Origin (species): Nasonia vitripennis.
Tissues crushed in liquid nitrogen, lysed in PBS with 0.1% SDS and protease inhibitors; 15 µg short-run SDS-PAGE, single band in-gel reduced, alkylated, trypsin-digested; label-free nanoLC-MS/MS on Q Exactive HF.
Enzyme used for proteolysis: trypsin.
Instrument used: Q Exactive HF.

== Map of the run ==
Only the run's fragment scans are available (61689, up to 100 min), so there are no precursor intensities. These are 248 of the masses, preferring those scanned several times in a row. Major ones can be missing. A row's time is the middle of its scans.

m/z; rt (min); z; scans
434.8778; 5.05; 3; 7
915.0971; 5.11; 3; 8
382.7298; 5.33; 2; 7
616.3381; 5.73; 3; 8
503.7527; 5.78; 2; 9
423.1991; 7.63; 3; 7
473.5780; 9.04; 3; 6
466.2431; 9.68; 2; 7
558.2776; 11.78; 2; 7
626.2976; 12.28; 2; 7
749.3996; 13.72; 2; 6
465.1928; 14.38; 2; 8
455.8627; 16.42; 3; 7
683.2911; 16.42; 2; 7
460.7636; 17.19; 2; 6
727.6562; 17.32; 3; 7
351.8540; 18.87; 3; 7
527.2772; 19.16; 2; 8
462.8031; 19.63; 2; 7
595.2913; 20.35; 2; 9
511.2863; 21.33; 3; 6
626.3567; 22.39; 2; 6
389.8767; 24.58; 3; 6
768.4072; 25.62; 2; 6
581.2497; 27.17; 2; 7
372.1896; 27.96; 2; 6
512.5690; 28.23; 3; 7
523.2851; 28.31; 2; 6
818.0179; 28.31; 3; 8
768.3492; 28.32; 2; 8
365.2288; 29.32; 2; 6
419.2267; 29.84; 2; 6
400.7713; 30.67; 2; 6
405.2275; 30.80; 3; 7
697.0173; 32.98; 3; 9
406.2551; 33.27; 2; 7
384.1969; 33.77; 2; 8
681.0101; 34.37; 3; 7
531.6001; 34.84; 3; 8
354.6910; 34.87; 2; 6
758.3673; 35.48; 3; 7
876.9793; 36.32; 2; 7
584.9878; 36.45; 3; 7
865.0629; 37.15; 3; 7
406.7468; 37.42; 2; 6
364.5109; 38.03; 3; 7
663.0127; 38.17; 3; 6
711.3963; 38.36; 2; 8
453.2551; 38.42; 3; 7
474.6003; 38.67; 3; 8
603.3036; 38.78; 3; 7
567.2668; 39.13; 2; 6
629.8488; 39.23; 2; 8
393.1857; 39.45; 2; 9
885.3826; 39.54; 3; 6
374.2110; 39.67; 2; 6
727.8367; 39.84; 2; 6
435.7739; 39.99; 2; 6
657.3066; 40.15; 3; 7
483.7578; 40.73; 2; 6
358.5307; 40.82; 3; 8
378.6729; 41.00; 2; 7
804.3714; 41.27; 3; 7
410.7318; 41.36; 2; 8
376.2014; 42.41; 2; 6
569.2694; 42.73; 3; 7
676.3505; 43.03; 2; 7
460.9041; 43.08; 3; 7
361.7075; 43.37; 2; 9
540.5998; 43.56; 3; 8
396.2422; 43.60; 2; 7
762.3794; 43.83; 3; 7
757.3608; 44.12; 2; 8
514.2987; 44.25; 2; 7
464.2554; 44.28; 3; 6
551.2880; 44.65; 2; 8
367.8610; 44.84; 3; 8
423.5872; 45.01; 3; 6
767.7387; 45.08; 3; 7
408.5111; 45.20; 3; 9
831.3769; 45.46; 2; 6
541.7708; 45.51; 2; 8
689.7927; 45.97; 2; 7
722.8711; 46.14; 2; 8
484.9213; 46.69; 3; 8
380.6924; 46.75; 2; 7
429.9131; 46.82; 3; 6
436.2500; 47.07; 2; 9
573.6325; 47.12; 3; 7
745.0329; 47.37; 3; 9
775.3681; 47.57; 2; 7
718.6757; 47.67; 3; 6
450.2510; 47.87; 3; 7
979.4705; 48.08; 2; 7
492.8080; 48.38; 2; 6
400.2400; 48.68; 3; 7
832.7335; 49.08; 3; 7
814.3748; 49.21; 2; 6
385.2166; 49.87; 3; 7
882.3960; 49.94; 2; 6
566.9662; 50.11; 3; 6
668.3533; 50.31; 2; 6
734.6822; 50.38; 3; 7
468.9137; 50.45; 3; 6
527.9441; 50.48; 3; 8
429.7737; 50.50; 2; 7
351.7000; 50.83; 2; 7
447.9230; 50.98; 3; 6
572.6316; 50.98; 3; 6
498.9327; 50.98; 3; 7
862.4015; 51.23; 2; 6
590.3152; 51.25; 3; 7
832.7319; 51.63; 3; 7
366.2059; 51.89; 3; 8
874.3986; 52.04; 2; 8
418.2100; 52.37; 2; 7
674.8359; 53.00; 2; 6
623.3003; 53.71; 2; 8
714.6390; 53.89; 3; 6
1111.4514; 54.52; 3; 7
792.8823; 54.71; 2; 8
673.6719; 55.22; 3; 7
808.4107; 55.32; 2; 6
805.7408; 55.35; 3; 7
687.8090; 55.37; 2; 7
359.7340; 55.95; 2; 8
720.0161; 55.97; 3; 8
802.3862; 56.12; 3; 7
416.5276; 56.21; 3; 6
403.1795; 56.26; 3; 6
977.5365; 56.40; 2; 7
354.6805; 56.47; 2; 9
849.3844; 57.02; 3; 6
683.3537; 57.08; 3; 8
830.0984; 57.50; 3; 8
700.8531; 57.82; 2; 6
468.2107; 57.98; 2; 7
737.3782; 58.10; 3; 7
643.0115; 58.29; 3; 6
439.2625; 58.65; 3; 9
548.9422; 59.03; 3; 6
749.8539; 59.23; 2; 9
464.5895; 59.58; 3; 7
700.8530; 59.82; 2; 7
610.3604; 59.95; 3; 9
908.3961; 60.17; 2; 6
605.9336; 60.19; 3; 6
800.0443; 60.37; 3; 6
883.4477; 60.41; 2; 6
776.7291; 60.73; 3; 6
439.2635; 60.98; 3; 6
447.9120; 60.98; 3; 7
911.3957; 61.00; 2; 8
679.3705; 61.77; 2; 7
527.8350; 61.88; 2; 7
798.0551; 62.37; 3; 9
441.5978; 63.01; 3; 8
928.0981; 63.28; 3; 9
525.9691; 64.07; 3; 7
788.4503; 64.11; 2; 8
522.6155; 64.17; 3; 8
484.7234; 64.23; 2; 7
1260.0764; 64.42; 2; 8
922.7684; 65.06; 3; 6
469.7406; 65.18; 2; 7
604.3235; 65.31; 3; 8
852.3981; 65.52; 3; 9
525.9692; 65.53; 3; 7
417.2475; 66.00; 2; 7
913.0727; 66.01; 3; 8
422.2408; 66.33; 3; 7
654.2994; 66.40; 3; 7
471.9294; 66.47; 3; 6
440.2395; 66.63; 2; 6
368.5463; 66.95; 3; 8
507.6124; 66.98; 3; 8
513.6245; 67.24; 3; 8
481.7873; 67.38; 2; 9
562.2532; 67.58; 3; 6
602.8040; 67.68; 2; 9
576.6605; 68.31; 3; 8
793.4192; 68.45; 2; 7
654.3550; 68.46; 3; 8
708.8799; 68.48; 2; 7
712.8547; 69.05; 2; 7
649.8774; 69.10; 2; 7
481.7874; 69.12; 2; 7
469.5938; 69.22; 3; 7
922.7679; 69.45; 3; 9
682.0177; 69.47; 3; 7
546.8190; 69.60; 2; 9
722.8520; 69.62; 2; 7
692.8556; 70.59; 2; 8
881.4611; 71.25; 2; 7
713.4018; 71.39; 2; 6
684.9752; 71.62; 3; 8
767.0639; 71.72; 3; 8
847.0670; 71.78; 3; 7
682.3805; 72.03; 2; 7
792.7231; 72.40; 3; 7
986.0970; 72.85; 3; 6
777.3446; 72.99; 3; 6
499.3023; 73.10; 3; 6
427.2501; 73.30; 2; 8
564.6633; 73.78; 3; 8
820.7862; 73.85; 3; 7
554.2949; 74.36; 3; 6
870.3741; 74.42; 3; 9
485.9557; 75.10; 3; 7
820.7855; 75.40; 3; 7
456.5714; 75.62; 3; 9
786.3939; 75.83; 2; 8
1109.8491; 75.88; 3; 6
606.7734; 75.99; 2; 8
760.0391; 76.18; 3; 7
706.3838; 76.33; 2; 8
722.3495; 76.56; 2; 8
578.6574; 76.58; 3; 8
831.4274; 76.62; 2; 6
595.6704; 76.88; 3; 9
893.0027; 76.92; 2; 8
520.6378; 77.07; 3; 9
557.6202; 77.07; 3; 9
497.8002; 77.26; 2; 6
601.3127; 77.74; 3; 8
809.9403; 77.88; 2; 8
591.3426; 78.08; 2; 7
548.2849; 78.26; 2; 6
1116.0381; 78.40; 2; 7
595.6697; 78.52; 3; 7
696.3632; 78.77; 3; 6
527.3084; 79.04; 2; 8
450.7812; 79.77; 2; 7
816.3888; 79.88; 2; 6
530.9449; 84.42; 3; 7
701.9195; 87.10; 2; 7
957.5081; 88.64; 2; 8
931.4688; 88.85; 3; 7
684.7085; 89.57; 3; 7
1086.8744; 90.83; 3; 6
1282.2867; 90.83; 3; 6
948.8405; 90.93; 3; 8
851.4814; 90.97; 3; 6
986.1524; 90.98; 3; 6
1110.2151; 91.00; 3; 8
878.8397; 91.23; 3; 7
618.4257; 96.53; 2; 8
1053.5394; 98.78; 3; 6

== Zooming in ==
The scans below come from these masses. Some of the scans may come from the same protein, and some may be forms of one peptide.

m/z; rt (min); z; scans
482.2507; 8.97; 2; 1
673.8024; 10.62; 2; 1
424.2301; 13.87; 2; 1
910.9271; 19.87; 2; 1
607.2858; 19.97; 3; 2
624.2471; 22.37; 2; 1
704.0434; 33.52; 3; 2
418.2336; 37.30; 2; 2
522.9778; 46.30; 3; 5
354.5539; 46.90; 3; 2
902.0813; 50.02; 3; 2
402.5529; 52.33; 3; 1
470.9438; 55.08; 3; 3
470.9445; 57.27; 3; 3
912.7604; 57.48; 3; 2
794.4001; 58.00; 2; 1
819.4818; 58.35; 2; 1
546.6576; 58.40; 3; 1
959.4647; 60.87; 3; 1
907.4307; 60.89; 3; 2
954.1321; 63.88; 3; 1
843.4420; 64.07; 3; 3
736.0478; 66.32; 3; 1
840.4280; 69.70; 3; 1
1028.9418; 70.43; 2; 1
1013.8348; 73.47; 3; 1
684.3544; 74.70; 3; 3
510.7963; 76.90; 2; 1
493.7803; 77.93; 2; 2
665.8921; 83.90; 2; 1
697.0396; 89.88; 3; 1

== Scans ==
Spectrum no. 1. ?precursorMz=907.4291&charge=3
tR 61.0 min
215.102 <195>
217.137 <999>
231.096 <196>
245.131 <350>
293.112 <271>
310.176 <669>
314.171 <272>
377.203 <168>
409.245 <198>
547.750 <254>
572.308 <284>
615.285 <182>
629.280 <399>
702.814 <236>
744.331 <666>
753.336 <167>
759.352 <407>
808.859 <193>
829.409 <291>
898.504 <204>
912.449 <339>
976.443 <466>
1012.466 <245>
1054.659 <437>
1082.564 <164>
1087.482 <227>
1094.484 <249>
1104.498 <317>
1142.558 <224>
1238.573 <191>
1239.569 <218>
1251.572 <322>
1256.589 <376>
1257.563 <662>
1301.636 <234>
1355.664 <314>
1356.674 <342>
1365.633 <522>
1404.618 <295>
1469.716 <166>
Matches:
1) MLTASTHLGTENVNFQM(+15.99)EQYVYK - secure
What each peak is: 217.14: a2, 231.10: internal-TE, 245.13: b2, 310.18: y2, 409.25: y3, 572.31: y4, 829.41: y6, 912.45: y7-64, 976.44: y7, 1087.48: y8-17, 1104.50: y8, 1142.56: b11, 1238.57: y21(2+), 1239.57: b12-17, 1251.57: y9, 1256.59: b12, 1355.66: b13, 1356.67: b13 iso1, 1469.72: b14

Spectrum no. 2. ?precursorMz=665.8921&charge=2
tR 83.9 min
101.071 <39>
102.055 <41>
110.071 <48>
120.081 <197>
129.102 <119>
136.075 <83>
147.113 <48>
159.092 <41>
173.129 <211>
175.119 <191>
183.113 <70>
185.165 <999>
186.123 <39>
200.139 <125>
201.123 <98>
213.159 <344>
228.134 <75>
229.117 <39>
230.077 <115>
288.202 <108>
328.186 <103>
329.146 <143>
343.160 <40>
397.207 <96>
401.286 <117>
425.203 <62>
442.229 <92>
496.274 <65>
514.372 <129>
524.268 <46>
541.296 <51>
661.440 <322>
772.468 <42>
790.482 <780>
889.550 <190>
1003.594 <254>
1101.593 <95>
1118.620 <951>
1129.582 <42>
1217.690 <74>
Matches:
1) LVDNVEFLLLR - secure
What each peak is: 102.06: immonium E, 120.08: immonium F, 175.12: y1, 185.17: a2, 201.12: internal-VE-28, 213.16: b2, 229.12: internal-VE, 230.08: internal-DN, 288.20: y2, 328.19: b3, 329.15: internal-VDN, 343.16: internal-NVE, 401.29: y3, 425.20: b4-17, 442.23: b4, 514.37: y4, 524.27: b5-17, 541.30: b5, 661.44: y5, 772.47: y6-18, 790.48: y6, 889.55: y7, 1003.59: y8, 1101.59: y9-17, 1118.62: y9, 1217.69: y10

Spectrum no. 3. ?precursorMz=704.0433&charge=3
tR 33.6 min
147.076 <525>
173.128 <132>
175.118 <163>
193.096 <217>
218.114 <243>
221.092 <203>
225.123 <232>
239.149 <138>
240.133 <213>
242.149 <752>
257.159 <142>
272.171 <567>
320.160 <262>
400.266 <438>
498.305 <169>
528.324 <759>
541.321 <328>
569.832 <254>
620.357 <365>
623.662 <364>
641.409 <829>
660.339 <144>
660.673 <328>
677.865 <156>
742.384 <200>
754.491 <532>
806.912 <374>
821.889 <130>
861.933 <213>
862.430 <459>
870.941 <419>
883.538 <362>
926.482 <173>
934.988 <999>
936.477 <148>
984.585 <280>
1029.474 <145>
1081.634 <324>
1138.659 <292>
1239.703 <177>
Matches:
1) IQKQEEDTGPTELLQKPR - secure
What each peak is: 175.12: y1, 225.12: b2-17, 242.15: b2, 257.16: internal-QK, 272.17: y2, 400.27: y3, 498.31: b4, 528.32: y4, 541.32: y9(2+), 569.83: y10(2+), 620.36: y11(2+), 623.66: y16(3+), 641.41: y5, 677.87: y12(2+), 742.38: y13(2+), 754.49: y6, 806.91: y14(2+), 861.93: y15-18(2+), 862.43: y15-17(2+), 870.94: y15(2+), 883.54: y7, 926.48: y16-17(2+), 934.99: y16(2+), 984.59: y8, 1029.47: b9, 1081.63: y9, 1138.66: y10, 1239.70: y11

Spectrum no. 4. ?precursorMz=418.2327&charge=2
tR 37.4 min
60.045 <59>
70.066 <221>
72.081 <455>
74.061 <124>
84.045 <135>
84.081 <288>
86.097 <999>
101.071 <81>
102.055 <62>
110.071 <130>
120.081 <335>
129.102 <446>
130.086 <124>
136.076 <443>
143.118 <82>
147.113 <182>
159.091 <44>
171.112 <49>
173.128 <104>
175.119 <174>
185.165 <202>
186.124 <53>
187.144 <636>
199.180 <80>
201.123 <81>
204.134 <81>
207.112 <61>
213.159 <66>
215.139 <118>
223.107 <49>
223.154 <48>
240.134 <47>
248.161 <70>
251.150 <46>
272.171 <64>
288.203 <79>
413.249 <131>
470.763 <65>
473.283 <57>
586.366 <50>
Matches:
1) TIEMLTK - probable
What each peak is: 74.06: a1, 84.05: immonium E-18, 84.08: immonium K-17, 86.10: immonium L/I, 102.06: immonium E, 129.10: y1-18, 130.09: y1-17, 147.11: y1, 187.14: a2, 215.14: b2, 248.16: y2

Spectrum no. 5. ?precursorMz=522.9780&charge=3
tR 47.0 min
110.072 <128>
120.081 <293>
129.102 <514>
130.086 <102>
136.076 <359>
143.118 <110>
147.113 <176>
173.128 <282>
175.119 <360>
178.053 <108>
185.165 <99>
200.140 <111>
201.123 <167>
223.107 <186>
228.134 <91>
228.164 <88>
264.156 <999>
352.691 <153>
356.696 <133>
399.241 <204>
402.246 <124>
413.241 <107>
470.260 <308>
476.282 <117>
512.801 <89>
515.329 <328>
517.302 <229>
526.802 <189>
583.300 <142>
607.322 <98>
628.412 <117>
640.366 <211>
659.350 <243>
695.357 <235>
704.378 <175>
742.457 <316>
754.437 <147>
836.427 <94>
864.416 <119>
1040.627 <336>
Matches:
1) RRVDGAGINIINLR - secure
What each peak is: 175.12: y1, 200.14: internal-IN-28, 228.13: internal-IN, 264.16: b4(2+), 356.70: b7(2+), 402.25: y3, 413.24: b8(2+), 470.26: b9(2+), 515.33: y4, 517.30: prec-17(3+), 526.80: b10(2+), 628.41: y5, 640.37: b12(2+), 695.36: b7-17, 742.46: y6, 1040.63: y10

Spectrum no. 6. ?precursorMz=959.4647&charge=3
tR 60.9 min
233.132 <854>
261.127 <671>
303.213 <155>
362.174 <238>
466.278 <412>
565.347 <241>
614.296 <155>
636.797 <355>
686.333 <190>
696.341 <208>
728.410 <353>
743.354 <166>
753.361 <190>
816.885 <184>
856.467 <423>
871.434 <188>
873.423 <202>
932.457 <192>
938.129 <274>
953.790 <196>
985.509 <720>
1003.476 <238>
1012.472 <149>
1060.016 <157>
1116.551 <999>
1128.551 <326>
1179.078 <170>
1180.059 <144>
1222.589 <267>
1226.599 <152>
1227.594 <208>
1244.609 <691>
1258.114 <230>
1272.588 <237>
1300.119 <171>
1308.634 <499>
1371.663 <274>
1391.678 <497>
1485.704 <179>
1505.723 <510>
Compared with scan 1, this peptide measures about 156.11 Da heavier. Moved by the same mass: scan 1's y2 to 466.28 (y3 here), y3 to 565.35 (y4 here), y4 to 728.41 (y5 here), y6 to 985.51 (y7 here).
Matches:
1) M(+15.99)LTASTHLGTENVNFQMEQYVYKR - secure
What each peak is: 233.13: a2, 261.13: b2, 303.21: y2, 362.17: b3, 466.28: y3, 565.35: y4, 614.30: y9-17(2+), 636.80: b12(2+), 686.33: b13(2+), 696.34: y10(2+), 728.41: y5, 743.35: b14(2+), 753.36: y11(2+), 816.89: b15(2+), 856.47: y6, 871.43: b8, 938.13: prec-64(3+), 953.79: prec-17(3+), 985.51: y7, 1003.48: y16(2+), 1060.02: y17(2+), 1116.55: y8, 1128.55: y18(2+), 1179.08: y19(2+), 1222.59: y20(2+), 1226.60: y9-18, 1227.59: y9-17, 1244.61: y9, 1258.11: y21(2+), 1272.59: b12, 1300.12: y22-17(2+), 1308.63: y22(2+), 1371.66: b13, 1391.68: y10, 1485.70: b14, 1505.72: y11

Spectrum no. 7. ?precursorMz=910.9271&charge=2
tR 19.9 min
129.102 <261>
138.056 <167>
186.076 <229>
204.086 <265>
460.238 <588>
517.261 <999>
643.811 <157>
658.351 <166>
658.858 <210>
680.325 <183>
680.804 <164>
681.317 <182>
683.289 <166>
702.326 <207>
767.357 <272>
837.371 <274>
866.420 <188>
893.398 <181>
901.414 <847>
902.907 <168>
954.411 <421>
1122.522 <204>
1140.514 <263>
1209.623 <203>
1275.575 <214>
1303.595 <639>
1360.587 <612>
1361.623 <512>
Matches:
1) SSIEHERDVSYGPSEK isolated at M+1 - secure
What each peak is: 129.10: y1-18, 460.24: y4, 517.26: y5, 680.33: y6, 680.80: b12(2+), 683.29: b6, 702.33: y12(2+), 767.36: y7, 837.37: b15(2+), 866.42: y8, 901.41: prec-18(2+), 954.41: b8, 1122.52: b10-18, 1140.51: b10, 1303.60: b11, 1360.59: b12

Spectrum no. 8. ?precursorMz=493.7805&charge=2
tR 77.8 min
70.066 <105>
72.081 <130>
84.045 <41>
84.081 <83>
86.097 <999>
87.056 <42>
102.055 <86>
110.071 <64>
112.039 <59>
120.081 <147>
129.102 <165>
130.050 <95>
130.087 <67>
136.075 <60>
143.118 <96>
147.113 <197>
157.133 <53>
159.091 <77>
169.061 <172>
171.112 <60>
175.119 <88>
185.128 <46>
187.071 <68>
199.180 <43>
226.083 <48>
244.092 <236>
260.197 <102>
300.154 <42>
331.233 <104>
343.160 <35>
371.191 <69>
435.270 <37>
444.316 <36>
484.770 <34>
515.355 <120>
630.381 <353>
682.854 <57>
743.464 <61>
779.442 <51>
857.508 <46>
Matches:
1) (+42.01)-SGGLDALALK - secure
What each peak is: 84.08: immonium K-17, 86.10: immonium L/I, 102.06: a1, 129.10: y1-18, 130.05: b1, 130.09: y1-17, 143.12: internal-GL-28, 147.11: y1, 157.13: internal-AL-28, 169.06: b2-18, 171.11: internal-GL, 185.13: internal-AL, 187.07: b2, 226.08: b3-18, 244.09: b3, 260.20: y2, 300.15: internal-LDA, 331.23: y3, 343.16: internal-GGLD, 371.19: internal-DALA, 444.32: y4, 484.77: prec-18(2+), 515.36: y5, 630.38: y6, 743.46: y7, 857.51: y9

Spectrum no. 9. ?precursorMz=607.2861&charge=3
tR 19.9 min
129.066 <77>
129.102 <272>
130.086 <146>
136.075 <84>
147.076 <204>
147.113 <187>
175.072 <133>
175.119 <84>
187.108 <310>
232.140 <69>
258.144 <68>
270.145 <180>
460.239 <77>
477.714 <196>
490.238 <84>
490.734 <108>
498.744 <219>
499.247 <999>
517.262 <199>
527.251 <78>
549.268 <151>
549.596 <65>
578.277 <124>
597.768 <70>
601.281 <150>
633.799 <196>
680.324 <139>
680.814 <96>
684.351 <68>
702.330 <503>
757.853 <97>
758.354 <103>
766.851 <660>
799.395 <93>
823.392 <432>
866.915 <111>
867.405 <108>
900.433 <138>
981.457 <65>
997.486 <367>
Matches:
1) SSIEHERDVSYGPSEK - secure
What each peak is: 129.10: y1-18, 130.09: y1-17, 136.08: immonium Y, 147.08: a2, 147.11: y1, 175.07: b2, 187.11: internal-VS, 258.14: y2-18, 270.15: b3-18, 460.24: y4, 477.71: b8(2+), 499.25: y5-18, 517.26: y5, 527.25: b9(2+), 549.27: y14(3+), 578.28: y15(3+), 601.28: prec-18(3+), 633.80: y11(2+), 680.32: y6, 680.81: b12(2+), 702.33: y12(2+), 757.85: y13-18(2+), 758.35: y13-18(2+) iso1, 766.85: y13(2+), 823.39: y14(2+), 866.92: y15(2+), 981.46: y9

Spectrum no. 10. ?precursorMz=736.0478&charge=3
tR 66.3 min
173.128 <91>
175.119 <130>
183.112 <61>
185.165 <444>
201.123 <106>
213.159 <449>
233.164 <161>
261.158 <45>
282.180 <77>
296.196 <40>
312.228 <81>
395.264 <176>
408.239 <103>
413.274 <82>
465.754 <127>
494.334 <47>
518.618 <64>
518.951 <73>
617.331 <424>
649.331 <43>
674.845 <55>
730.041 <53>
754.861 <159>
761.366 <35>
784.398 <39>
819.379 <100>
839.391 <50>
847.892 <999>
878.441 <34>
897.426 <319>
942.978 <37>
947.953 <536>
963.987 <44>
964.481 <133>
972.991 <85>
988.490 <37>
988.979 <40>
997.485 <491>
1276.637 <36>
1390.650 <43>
Matches:
1) VIVTVGEC(+57.02)DSPIFIEESRR - secure
What each peak is: 173.13: internal-VT-28, 175.12: y1, 183.11: internal-VT-18, 185.17: a2, 201.12: internal-VT, 213.16: b2, 233.16: internal-IF-28, 261.16: internal-IF, 312.23: b3, 395.26: b4-18, 413.27: b4, 494.33: b5-18, 617.33: y10(2+), 674.85: y11(2+), 730.04: prec-18(3+), 754.86: y12(2+), 819.38: y13(2+), 847.89: y14(2+), 897.43: y15(2+), 947.95: y16(2+), 988.98: y17-17(2+), 997.49: y17(2+)

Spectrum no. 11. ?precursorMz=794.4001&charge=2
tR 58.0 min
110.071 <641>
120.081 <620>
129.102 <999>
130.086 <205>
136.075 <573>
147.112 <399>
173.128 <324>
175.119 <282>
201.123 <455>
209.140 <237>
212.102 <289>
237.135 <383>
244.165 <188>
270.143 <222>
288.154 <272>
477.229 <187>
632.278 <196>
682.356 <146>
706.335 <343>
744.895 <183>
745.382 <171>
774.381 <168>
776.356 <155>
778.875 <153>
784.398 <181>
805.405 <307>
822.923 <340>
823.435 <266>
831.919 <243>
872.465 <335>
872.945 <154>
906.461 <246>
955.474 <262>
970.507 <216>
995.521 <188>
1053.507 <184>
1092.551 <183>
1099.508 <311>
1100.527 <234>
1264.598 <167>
Matches:
1) SISLSPADNGPASGWK isolated at M+1 - uncertain
What each peak is: 129.10: y1-18, 130.09: y1-17, 147.11: y1, 173.13: a2, 201.12: b2, 270.14: b3-18, 288.15: b3, 1092.55: b12-18, 1099.51: y11

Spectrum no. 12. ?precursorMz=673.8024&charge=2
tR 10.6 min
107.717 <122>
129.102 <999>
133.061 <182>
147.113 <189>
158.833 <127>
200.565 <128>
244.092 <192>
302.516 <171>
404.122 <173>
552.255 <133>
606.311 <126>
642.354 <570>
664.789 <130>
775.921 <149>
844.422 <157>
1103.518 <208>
Matches:
1) DQC(+57.02)VTHSGSVEK - probable
What each peak is: 129.10: y1-18, 147.11: y1, 244.09: b2, 404.12: b3, 552.26: y10(2+), 606.31: y6, 664.79: prec-18(2+), 844.42: y8, 1103.52: y10

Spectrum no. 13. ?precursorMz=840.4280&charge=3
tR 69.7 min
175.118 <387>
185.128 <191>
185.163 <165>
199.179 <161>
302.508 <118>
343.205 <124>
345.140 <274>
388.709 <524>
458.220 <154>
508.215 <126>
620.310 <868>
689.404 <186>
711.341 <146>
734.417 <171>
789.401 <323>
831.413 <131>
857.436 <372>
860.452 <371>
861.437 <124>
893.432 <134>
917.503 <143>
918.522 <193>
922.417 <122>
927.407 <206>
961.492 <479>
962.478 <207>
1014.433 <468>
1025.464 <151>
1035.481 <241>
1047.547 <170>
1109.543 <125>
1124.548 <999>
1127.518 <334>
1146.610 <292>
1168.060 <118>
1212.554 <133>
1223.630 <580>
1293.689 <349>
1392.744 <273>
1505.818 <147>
Matches:
1) AIVAIEHPSEVFVISC(+47.98)RPYGQR - probable
What each peak is: 175.12: y1, 185.13: b2, 388.71: y6(2+), 508.22: internal-ISC(+47.98)R, 620.31: y5, 734.42: b7, 893.43: y15(2+), 927.41: y7, 1014.43: y8, 1047.55: b10, 1109.54: y19-18(2+), 1127.52: y9, 1146.61: b11, 1168.06: y20(2+), 1293.69: b12, 1392.74: b13, 1505.82: b14

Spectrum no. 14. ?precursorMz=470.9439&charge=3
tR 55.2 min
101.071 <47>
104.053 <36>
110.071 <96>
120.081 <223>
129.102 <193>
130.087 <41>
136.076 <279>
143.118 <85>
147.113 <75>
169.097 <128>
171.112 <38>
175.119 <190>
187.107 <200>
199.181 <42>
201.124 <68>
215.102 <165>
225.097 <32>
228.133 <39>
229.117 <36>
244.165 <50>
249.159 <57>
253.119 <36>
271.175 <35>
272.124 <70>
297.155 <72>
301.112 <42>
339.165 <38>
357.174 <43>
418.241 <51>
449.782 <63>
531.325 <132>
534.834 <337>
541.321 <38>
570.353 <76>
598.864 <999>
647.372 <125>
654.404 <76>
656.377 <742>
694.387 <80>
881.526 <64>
Matches:
1) VDGAGINIINLRR - secure
What each peak is: 143.12: internal-GI-28, 171.11: internal-GI, 175.12: y1, 187.11: a2, 215.10: b2, 228.13: internal-IN, 272.12: b3, 301.11: internal-DGAG, 449.78: y7(2+), 534.83: y9(2+), 541.32: y4-17, 570.35: y10(2+), 598.86: y11(2+), 647.37: y12-18(2+), 654.40: y5-17, 656.38: y12(2+), 881.53: y7-17

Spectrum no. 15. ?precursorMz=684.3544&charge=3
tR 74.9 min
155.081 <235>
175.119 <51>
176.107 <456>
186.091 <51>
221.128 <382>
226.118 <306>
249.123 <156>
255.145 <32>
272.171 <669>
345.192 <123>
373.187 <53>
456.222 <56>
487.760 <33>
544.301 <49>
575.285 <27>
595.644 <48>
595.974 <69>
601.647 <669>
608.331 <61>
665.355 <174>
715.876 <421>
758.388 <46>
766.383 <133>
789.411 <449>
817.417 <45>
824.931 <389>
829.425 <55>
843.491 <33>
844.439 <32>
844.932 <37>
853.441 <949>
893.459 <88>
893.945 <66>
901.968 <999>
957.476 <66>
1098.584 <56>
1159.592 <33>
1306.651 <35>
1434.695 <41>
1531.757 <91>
Matches:
1) FTPGAFTNQIQAAFREPR - secure
What each peak is: 155.08: internal-PG, 175.12: y1, 221.13: a2, 226.12: internal-PGA, 249.12: b2, 255.15: y2-17, 272.17: y2, 373.19: internal-PGAF, 456.22: b5-18, 487.76: y8(2+), 544.30: y9(2+), 601.65: y16(3+), 608.33: y10(2+), 665.36: y11(2+), 715.88: y12(2+), 758.39: y6-17, 789.41: y13(2+), 817.42: b15-17(2+), 824.93: y14(2+), 829.43: y7-17, 844.44: y15-18(2+), 844.93: y15-17(2+), 853.44: y15(2+), 893.46: y16-17(2+), 901.97: y16(2+)

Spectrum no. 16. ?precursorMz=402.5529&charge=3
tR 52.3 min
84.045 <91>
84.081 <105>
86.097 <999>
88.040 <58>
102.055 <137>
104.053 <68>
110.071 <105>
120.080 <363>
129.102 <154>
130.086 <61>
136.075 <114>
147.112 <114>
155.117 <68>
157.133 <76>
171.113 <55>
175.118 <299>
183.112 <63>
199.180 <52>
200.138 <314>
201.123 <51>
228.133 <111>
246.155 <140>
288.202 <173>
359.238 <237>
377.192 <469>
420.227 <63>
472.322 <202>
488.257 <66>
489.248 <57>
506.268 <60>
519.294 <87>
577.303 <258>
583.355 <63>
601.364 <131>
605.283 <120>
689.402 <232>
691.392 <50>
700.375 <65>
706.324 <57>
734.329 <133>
Matches:
1) RYGPMELLAR - secure
What each peak is: 84.05: immonium E-18, 86.10: immonium L/I, 102.06: immonium E, 104.05: immonium M, 136.08: immonium Y, 175.12: y1, 246.16: y2, 359.24: y3, 377.19: b3, 472.32: y4, 583.36: y5-18, 601.36: y5, 605.28: b5, 734.33: b6

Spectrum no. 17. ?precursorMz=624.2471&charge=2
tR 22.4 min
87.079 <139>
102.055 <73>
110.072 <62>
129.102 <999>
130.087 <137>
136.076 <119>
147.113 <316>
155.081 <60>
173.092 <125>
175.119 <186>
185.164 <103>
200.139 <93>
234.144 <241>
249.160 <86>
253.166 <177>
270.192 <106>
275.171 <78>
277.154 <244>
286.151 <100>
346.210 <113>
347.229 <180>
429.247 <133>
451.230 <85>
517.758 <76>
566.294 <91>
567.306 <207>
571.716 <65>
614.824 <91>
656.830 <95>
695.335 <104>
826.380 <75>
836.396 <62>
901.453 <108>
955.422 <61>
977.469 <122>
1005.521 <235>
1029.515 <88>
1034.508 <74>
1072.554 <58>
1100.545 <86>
Matches: no peptide assigned
Seems to contain ions of: LRPFSNGEAGAK, 2+, precursor 623.83. Ions: 147.11: y1, 270.19: b2, 275.17: y3, 346.21: y4, 901.45: b8, 977.47: y10, 1029.52: b10, 1100.55: b11

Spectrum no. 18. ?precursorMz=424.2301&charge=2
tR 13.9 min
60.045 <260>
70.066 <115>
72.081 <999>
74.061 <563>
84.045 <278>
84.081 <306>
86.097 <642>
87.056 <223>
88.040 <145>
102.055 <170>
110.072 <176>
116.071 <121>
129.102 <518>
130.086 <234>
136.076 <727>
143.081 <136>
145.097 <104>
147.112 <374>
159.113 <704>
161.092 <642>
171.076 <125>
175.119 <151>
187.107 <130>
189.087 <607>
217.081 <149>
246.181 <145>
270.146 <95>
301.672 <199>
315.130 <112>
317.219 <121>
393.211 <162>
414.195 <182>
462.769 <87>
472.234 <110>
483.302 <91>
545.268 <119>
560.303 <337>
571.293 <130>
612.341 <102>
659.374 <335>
Matches:
1) TSVNEAVK - secure
What each peak is: 60.05: immonium S, 72.08: immonium V, 74.06: a1, 84.05: immonium E-18, 84.08: immonium K-17, 87.06: immonium N, 102.06: immonium E, 129.10: y1-18, 130.09: y1-17, 147.11: y1, 159.11: internal-SV-28, 161.09: a2, 171.08: b2-18, 187.11: internal-SV, 189.09: b2, 246.18: y2, 270.15: b3-18, 315.13: internal-NEA, 317.22: y3, 414.20: internal-VNEA, 560.30: y5, 659.37: y6

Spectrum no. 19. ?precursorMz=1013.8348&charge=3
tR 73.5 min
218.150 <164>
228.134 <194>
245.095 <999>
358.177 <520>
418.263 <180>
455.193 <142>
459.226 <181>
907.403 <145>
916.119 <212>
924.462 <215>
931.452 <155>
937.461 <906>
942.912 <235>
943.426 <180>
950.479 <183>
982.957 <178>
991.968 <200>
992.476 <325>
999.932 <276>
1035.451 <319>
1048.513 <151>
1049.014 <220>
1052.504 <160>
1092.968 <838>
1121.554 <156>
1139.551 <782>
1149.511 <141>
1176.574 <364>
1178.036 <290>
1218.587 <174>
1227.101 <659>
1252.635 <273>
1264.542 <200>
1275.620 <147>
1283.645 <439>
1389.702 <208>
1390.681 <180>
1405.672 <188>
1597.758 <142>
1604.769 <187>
Matches: none found
Seems to contain ions of: LNPM(+15.99)ITAGQINTYSQHISQFC(+57.02)AQSLAK, 3+, precursor 1013.16. Ions: 218.15: y2, 228.13: b2, 418.26: y4, 924.46: y8, 1139.55: y10, 1252.64: y11, 1389.70: y12

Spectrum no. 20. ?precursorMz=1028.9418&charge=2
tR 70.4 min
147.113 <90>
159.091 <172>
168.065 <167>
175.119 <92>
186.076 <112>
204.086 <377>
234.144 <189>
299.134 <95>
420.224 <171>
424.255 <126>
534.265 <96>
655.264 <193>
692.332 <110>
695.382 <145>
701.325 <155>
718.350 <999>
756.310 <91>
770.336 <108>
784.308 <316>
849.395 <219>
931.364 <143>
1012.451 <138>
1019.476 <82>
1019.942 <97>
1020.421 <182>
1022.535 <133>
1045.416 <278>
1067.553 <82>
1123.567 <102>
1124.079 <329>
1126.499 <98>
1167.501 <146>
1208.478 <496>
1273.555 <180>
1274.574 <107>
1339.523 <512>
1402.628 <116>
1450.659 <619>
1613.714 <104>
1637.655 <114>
Matches:
1) (+42.01)-SVSSDHEFNYMPSNWSK - secure
What each peak is: 147.11: y1, 159.09: immonium W, 234.14: y2, 299.13: internal-PSN, 420.22: y3, 534.27: y4, 655.26: b6, 701.33: y6-17, 718.35: y6, 756.31: a7, 770.34: y12(2+), 784.31: b7, 849.40: y7, 931.36: b8, 1012.45: y8, 1019.94: prec-18(2+), 1020.42: prec-17(2+), 1045.42: b9, 1126.50: y9, 1208.48: b10, 1273.56: y10, 1339.52: b11, 1402.63: y11, 1637.66: b14

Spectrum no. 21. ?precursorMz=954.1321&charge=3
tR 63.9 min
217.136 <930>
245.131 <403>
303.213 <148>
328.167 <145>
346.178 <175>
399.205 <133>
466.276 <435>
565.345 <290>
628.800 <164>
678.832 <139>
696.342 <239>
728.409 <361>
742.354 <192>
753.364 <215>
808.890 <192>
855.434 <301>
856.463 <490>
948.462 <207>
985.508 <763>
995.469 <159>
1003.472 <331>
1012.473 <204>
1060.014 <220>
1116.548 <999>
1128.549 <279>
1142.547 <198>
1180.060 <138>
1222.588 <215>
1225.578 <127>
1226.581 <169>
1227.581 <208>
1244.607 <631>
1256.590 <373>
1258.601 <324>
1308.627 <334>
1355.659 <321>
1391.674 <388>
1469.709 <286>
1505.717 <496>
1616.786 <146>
Compared with scan 6, the neutral mass is about 16.00 Da lighter. Recurring here: scan 6's y10(2+), y11, y11(2+), y16(2+), y17(2+), y18(2+), y20(2+) and y22(2+). Shifted by that mass, divided by the ion's charge: that scan's b2 to 245.13, b3 to 346.18, b8 to 855.43, b12 to 1256.59, b12(2+) to 628.80.
Matches:
1) MLTASTHLGTENVNFQMEQYVYKR - secure
What each peak is: 217.14: a2, 245.13: b2, 303.21: y2, 328.17: b3-18, 346.18: b3, 399.21: b4-18, 466.28: y3, 565.35: y4, 628.80: b12(2+), 696.34: y10(2+), 728.41: y5, 742.35: b7, 753.36: y11(2+), 808.89: b15(2+), 855.43: b8, 856.46: y6, 948.46: prec-17(3+), 985.51: y7, 1003.47: y16(2+), 1060.01: y17(2+), 1116.55: y8, 1128.55: y18(2+), 1142.55: b11, 1222.59: y20(2+), 1227.58: y9-17, 1244.61: y9, 1256.59: b12, 1308.63: y22(2+), 1355.66: b13, 1391.67: y10, 1469.71: b14, 1505.72: y11

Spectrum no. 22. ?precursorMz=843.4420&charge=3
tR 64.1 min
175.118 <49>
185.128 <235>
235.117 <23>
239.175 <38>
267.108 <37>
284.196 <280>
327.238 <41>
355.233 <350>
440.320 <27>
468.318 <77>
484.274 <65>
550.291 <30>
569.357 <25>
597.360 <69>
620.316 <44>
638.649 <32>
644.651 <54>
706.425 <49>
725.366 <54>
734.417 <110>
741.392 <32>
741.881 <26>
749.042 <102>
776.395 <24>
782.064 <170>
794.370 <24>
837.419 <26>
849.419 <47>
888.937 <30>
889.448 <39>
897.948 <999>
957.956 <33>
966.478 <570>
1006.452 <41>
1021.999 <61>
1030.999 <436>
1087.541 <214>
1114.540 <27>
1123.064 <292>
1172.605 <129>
Compared with scan 13, the neutral mass is about 9.04 Da heavier. Shared peaks include scan 13's b2, b7, y1 and y5. Shifted by that mass, divided by the ion's charge: scan 13's y15(2+) to 897.95.
Matches:
1) AIVAIEHPSEVFVISC(+57.02)RPYGQR - probable
What each peak is: 175.12: y1, 185.13: b2, 235.12: internal-HP, 267.11: internal-EH, 284.20: b3, 327.24: a4, 355.23: b4, 440.32: a5, 468.32: b5, 597.36: b6, 620.32: y5, 706.43: a7, 734.42: b7, 741.39: y12(2+), 749.04: y19(3+), 782.06: y20(3+), 849.42: y14(2+), 888.94: y15-18(2+), 897.95: y15(2+), 957.96: y16-17(2+), 966.48: y16(2+), 1006.45: y8-17, 1022.00: y17-18(2+), 1031.00: y17(2+), 1087.54: y18(2+), 1114.54: y19-17(2+), 1123.06: y19(2+)

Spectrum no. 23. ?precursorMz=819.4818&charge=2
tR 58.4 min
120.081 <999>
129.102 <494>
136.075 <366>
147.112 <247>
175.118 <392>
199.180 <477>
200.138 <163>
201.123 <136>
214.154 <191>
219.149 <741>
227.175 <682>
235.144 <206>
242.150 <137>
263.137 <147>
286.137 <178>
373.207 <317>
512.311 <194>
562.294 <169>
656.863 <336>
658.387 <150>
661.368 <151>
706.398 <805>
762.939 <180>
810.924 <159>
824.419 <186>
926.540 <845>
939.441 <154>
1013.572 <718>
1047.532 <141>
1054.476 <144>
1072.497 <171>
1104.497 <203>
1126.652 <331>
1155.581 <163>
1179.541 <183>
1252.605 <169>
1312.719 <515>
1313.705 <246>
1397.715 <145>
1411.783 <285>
Matches:
1) LLVGELSPNKGELIR - secure
What each peak is: 175.12: y1, 199.18: a2, 201.12: internal-LS, 227.18: b2, 286.14: internal-VGE, 512.31: b5, 656.86: y12(2+), 706.40: y13(2+), 762.94: y14(2+), 926.54: y8, 1013.57: y9, 1126.65: y10, 1312.72: y12, 1411.78: y13

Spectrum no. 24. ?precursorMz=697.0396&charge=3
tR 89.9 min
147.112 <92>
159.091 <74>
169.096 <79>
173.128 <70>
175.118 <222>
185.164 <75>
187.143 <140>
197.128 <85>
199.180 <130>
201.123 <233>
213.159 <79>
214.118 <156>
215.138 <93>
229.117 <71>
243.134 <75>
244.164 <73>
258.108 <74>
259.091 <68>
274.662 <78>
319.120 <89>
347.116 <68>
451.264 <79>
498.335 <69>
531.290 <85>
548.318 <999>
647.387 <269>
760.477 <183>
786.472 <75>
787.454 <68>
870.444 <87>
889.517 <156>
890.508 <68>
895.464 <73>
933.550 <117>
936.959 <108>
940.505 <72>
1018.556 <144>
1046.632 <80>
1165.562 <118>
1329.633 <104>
Matches:
1) VNADALKDLMEELVPYIR - secure
What each peak is: 175.12: y1, 185.16: internal-LV-28, 197.13: internal-VP, 201.12: internal-DL-28, 213.16: internal-LV, 214.12: b2, 215.14: internal-EL-28, 229.12: internal-DL, 243.13: internal-EL, 258.11: internal-ADA, 259.09: internal-EE, 274.66: y4(2+), 451.26: y3, 531.29: y4-17, 548.32: y4, 647.39: y5, 760.48: y6, 889.52: y7, 940.51: b9, 1018.56: y8, 1329.63: b12

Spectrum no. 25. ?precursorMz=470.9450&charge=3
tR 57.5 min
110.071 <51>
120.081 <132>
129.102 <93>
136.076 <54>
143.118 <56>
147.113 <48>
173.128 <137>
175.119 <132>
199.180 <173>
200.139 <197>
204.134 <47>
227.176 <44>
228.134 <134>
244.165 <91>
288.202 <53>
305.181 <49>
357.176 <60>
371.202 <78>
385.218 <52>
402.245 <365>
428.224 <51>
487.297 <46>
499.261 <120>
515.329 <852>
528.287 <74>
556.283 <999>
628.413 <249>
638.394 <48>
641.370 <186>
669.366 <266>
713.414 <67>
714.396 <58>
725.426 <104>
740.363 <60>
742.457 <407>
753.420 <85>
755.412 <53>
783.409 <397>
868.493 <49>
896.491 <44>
Against scan 5, the neutral mass is about 156.10 Da lighter. The peaks in common include that scan's y1, y3, y4, y5 and y6.
Matches:
1) RVDGAGINIINLR - secure
What each peak is: 120.08: b2-17(2+), 175.12: y1, 199.18: internal-II-28, 200.14: internal-IN-28, 227.18: internal-II, 228.13: internal-IN, 288.20: y2, 371.20: b3, 385.22: y3-17, 402.25: y3, 428.22: b4, 499.26: b5, 515.33: y4, 528.29: a6, 556.28: b6, 628.41: y5, 641.37: a7, 669.37: b7, 725.43: y6-17, 742.46: y6, 755.41: a8, 783.41: b8, 868.49: a9, 896.49: b9

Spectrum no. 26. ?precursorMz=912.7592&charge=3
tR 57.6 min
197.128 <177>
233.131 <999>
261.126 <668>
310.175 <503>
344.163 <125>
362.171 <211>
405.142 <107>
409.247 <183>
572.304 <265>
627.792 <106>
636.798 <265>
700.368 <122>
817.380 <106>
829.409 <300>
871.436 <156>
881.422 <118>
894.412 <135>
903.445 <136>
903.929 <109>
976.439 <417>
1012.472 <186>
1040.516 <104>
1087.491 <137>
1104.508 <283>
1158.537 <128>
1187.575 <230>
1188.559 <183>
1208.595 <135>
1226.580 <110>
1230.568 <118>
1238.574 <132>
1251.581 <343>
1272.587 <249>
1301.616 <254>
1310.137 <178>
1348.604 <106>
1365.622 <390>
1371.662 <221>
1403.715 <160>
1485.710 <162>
Compared with scan 1, the neutral mass is about 15.99 Da heavier. The peaks in common include scan 1's y2, y3, y4, y6, y7, y8, y9 and y21(2+). Moved by the same mass: scan 1's b2 to 261.13, b11 to 1158.54, b12 to 1272.59, b13 to 1371.66, b14 to 1485.71.
Matches:
1) M(+15.99)LTASTHLGTENVNFQM(+15.99)EQYVYK - secure
What each peak is: 197.13: b2-64, 233.13: a2, 261.13: b2, 310.18: y2, 344.16: b3-18, 362.17: b3, 405.14: internal-QM(+15.99)E, 409.25: y3, 572.30: y4, 627.79: b12-18(2+), 636.80: b12(2+), 700.37: y5, 829.41: y6, 871.44: b8, 976.44: y7, 1087.49: y8-17, 1104.51: y8, 1158.54: b11, 1187.58: y9-64, 1208.60: b12-64, 1238.57: y21(2+), 1251.58: y9, 1272.59: b12, 1301.62: y10-64, 1348.60: y10-17, 1365.62: y10, 1371.66: b13, 1485.71: b14

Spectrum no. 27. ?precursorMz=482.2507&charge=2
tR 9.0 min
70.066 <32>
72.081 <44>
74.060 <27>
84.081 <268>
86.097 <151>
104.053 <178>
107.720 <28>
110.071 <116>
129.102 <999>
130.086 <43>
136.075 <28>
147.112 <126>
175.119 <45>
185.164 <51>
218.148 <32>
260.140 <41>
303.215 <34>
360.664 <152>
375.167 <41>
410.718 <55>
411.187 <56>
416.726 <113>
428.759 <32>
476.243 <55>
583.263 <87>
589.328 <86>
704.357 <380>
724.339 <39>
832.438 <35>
Matches:
1) MKDLSGGQK - secure
What each peak is: 84.08: immonium K-17, 86.10: immonium L/I, 104.05: immonium M, 129.10: y1-18, 130.09: y1-17, 147.11: y1, 260.14: b2, 375.17: b3, 416.73: y8(2+), 476.24: y5, 589.33: y6, 704.36: y7, 832.44: y8

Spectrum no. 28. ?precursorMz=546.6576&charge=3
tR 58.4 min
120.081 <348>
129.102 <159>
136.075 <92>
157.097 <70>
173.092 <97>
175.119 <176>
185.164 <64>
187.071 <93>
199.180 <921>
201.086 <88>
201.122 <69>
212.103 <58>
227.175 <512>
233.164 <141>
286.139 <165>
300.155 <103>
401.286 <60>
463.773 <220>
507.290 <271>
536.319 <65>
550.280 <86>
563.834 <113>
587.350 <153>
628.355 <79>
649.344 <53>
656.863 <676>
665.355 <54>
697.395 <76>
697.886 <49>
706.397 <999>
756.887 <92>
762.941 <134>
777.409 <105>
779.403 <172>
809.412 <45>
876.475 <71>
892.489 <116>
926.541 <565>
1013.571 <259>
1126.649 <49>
The same neutral mass as scan 23, at another charge and at about the same time. Recurring here: scan 23's b2, y1, y8, y9, y10, y12(2+), y13(2+) and y14(2+).
Matches:
1) LLVGELSPNKGELIR - secure
What each peak is: 129.10: internal-VG-28, 157.10: internal-VG, 175.12: y1, 187.07: internal-GE, 199.18: a2, 201.12: internal-LS, 212.10: internal-PN, 227.18: b2, 286.14: internal-VGE, 300.16: internal-GEL, 401.29: y3, 463.77: y8(2+), 507.29: y9(2+), 563.83: y10(2+), 587.35: y5, 628.36: y11(2+), 656.86: y12(2+), 697.40: y13-18(2+), 697.89: y13-17(2+), 706.40: y13(2+), 762.94: y14(2+), 926.54: y8, 1013.57: y9, 1126.65: y10
Another precursor seems to contribute: AELNEFLTR, 2+, precursor 546.79. Ions: 201.09: b2, 536.32: y4, 665.36: y5, 779.40: y6, 892.49: y7

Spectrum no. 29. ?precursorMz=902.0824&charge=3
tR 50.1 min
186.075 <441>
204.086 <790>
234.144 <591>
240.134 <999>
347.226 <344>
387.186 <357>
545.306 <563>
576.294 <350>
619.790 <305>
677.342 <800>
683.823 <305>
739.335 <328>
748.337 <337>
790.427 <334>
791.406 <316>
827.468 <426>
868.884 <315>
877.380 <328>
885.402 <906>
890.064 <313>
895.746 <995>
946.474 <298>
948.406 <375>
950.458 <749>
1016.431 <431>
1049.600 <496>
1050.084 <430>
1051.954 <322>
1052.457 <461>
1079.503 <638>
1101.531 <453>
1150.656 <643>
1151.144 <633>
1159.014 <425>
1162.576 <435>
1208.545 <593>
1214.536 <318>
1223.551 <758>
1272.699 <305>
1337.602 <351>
Matches: no peptide assigned

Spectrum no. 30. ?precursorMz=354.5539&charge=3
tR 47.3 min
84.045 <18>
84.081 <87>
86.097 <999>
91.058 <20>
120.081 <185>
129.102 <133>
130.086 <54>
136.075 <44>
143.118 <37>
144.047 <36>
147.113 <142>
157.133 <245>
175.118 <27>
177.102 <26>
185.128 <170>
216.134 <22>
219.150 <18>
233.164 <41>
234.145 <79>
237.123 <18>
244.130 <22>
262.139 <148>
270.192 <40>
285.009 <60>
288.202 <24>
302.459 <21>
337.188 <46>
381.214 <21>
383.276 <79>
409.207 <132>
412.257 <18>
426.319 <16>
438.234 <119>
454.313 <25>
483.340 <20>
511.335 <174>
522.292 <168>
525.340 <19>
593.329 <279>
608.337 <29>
Matches:
1) RILAGLGFSK - secure
What each peak is: 84.08: immonium K-17, 86.10: immonium L/I, 120.08: immonium F, 129.10: y1-18, 130.09: y1-17, 147.11: y1, 157.13: internal-LA-28, 185.13: internal-LA, 216.13: y2-18, 219.15: b4-17(2+), 234.15: y2, 270.19: b2, 381.21: y3, 383.28: b3, 426.32: a4, 438.23: y4, 454.31: b4, 483.34: a5, 511.34: b5, 608.34: y6

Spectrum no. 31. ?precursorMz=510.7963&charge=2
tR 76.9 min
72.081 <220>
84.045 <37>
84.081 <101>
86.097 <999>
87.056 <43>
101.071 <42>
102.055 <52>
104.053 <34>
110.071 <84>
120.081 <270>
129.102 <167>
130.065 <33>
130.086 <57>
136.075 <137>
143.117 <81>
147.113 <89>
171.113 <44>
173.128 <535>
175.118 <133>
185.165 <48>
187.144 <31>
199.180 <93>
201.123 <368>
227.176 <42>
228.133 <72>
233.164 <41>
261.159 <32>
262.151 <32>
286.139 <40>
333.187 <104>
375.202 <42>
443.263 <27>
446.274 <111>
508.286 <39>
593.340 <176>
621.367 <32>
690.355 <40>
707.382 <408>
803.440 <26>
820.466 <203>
Matches:
1) SLINFLASR - secure
What each peak is: 86.10: immonium L/I, 87.06: immonium N, 120.08: immonium F, 173.13: a2, 175.12: y1, 199.18: internal-LI-28, 201.12: b2, 227.18: internal-LI, 228.13: internal-IN, 233.16: internal-FL-28, 261.16: internal-FL, 262.15: y2, 333.19: y3, 375.20: internal-INF, 446.27: y4, 593.34: y5, 690.36: y6-17, 707.38: y6, 803.44: y7-17, 820.47: y7

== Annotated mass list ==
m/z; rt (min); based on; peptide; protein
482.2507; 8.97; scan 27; MKDLSGGQK; ATP-binding cassette sub-family F member 1 (A0A7M7PZ73)
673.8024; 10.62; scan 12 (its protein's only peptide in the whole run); DQC(+57.02)VTHSGSVEK; Golgi membrane protein 1 (A0A7M7Q4P0) (rests on one peptide)
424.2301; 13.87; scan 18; TSVNEAVK; Alpha/beta hydrolase fold-3 domain-containing protein (A0A7M7GFA3)
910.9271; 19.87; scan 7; SSIEHERDVSYGPSEK isolated at M+1; Alpha/beta hydrolase fold-3 domain-containing protein (A0A7M7GFA3)
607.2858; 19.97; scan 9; SSIEHERDVSYGPSEK; Alpha/beta hydrolase fold-3 domain-containing protein (A0A7M7GFA3)
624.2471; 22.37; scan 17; unknown; -
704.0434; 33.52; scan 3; IQKQEEDTGPTELLQKPR; ATP-binding cassette sub-family F member 1 (A0A7M7PZ73)
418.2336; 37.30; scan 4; TIEMLTK; ATP-binding cassette sub-family F member 1 (A0A7M7PZ73)
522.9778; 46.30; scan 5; RRVDGAGINIINLR; Small ribosomal subunit protein uS2 (A0A7M7H7K0)
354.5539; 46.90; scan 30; RILAGLGFSK; ATP-binding cassette sub-family F member 1 (A0A7M7PZ73)
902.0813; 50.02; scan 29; unknown; -
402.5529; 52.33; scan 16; RYGPMELLAR; Alpha/beta hydrolase fold-3 domain-containing protein (A0A7M7GFA3)
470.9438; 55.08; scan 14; VDGAGINIINLRR; Small ribosomal subunit protein uS2 (A0A7M7H7K0)
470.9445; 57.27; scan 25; RVDGAGINIINLR; Small ribosomal subunit protein uS2 (A0A7M7H7K0)
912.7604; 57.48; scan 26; M(+15.99)LTASTHLGTENVNFQM(+15.99)EQYVYK; Small ribosomal subunit protein uS2 (A0A7M7H7K0)
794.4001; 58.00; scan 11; SISLSPADNGPASGWK isolated at M+1 (uncertain); Protein furry (A0A7M7HDD2), if the peptide is right
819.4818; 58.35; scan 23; LLVGELSPNKGELIR; ATP-binding cassette sub-family F member 1 (A0A7M7PZ73)
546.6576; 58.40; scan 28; LLVGELSPNKGELIR; ATP-binding cassette sub-family F member 1 (A0A7M7PZ73)
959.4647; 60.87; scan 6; M(+15.99)LTASTHLGTENVNFQMEQYVYKR; Small ribosomal subunit protein uS2 (A0A7M7H7K0)
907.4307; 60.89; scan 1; MLTASTHLGTENVNFQM(+15.99)EQYVYK; Small ribosomal subunit protein uS2 (A0A7M7H7K0)
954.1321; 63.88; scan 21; MLTASTHLGTENVNFQMEQYVYKR; Small ribosomal subunit protein uS2 (A0A7M7H7K0)
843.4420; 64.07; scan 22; AIVAIEHPSEVFVISC(+57.02)RPYGQR; Small ribosomal subunit protein uS2 (A0A7M7H7K0)
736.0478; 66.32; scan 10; VIVTVGEC(+57.02)DSPIFIEESRR; Alpha/beta hydrolase fold-3 domain-containing protein (A0A7M7GFA3)
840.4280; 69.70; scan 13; AIVAIEHPSEVFVISC(+47.98)RPYGQR; Small ribosomal subunit protein uS2 (A0A7M7H7K0)
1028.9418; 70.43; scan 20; (+42.01)-SVSSDHEFNYMPSNWSK; Alpha/beta hydrolase fold-3 domain-containing protein (A0A7M7GFA3)
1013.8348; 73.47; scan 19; unknown; -
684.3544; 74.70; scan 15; FTPGAFTNQIQAAFREPR; Small ribosomal subunit protein uS2 (A0A7M7H7K0)
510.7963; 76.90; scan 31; SLINFLASR; Protein furry (A0A7M7HDD2)
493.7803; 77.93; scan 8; (+42.01)-SGGLDALALK; Small ribosomal subunit protein uS2 (A0A7M7H7K0)
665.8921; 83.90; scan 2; LVDNVEFLLLR; Alpha/beta hydrolase fold-3 domain-containing protein (A0A7M7GFA3)
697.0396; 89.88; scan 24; VNADALKDLMEELVPYIR; Protein furry (A0A7M7HDD2)

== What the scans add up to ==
- Scans 1, 5, 6, 8, 13, 14, 15, 21, 22, 25 and 26: 8 peptides of Small ribosomal subunit protein uS2 (100116902, A0A7M7H7K0). These scans cover residues 2-11, 18-55, 66-87 and 105-122 of its 317 residues.
- Scans 2, 7, 9, 10, 16, 18 and 20: 6 peptides of Alpha/beta hydrolase fold-3 domain-containing protein (A0A7M7GFA3). These scans cover residues 2-28, 42-57, 195-202, 234-252 and 260-270 of its 301 residues.
- Scans 3, 4, 23, 27, 28 and 30: 5 peptides of ATP-binding cassette sub-family F member 1 (A0A7M7PZ73). These scans cover residues 38-44, 207-216, 364-381, 445-459 and 515-523 of its 627 residues.
- Scans 24 and 31: 2 peptides of Protein furry (A0A7M7HDD2). These scans cover residues 1135-1152 and 2151-2159 of its 3316 residues. Scan 11 may belong here too.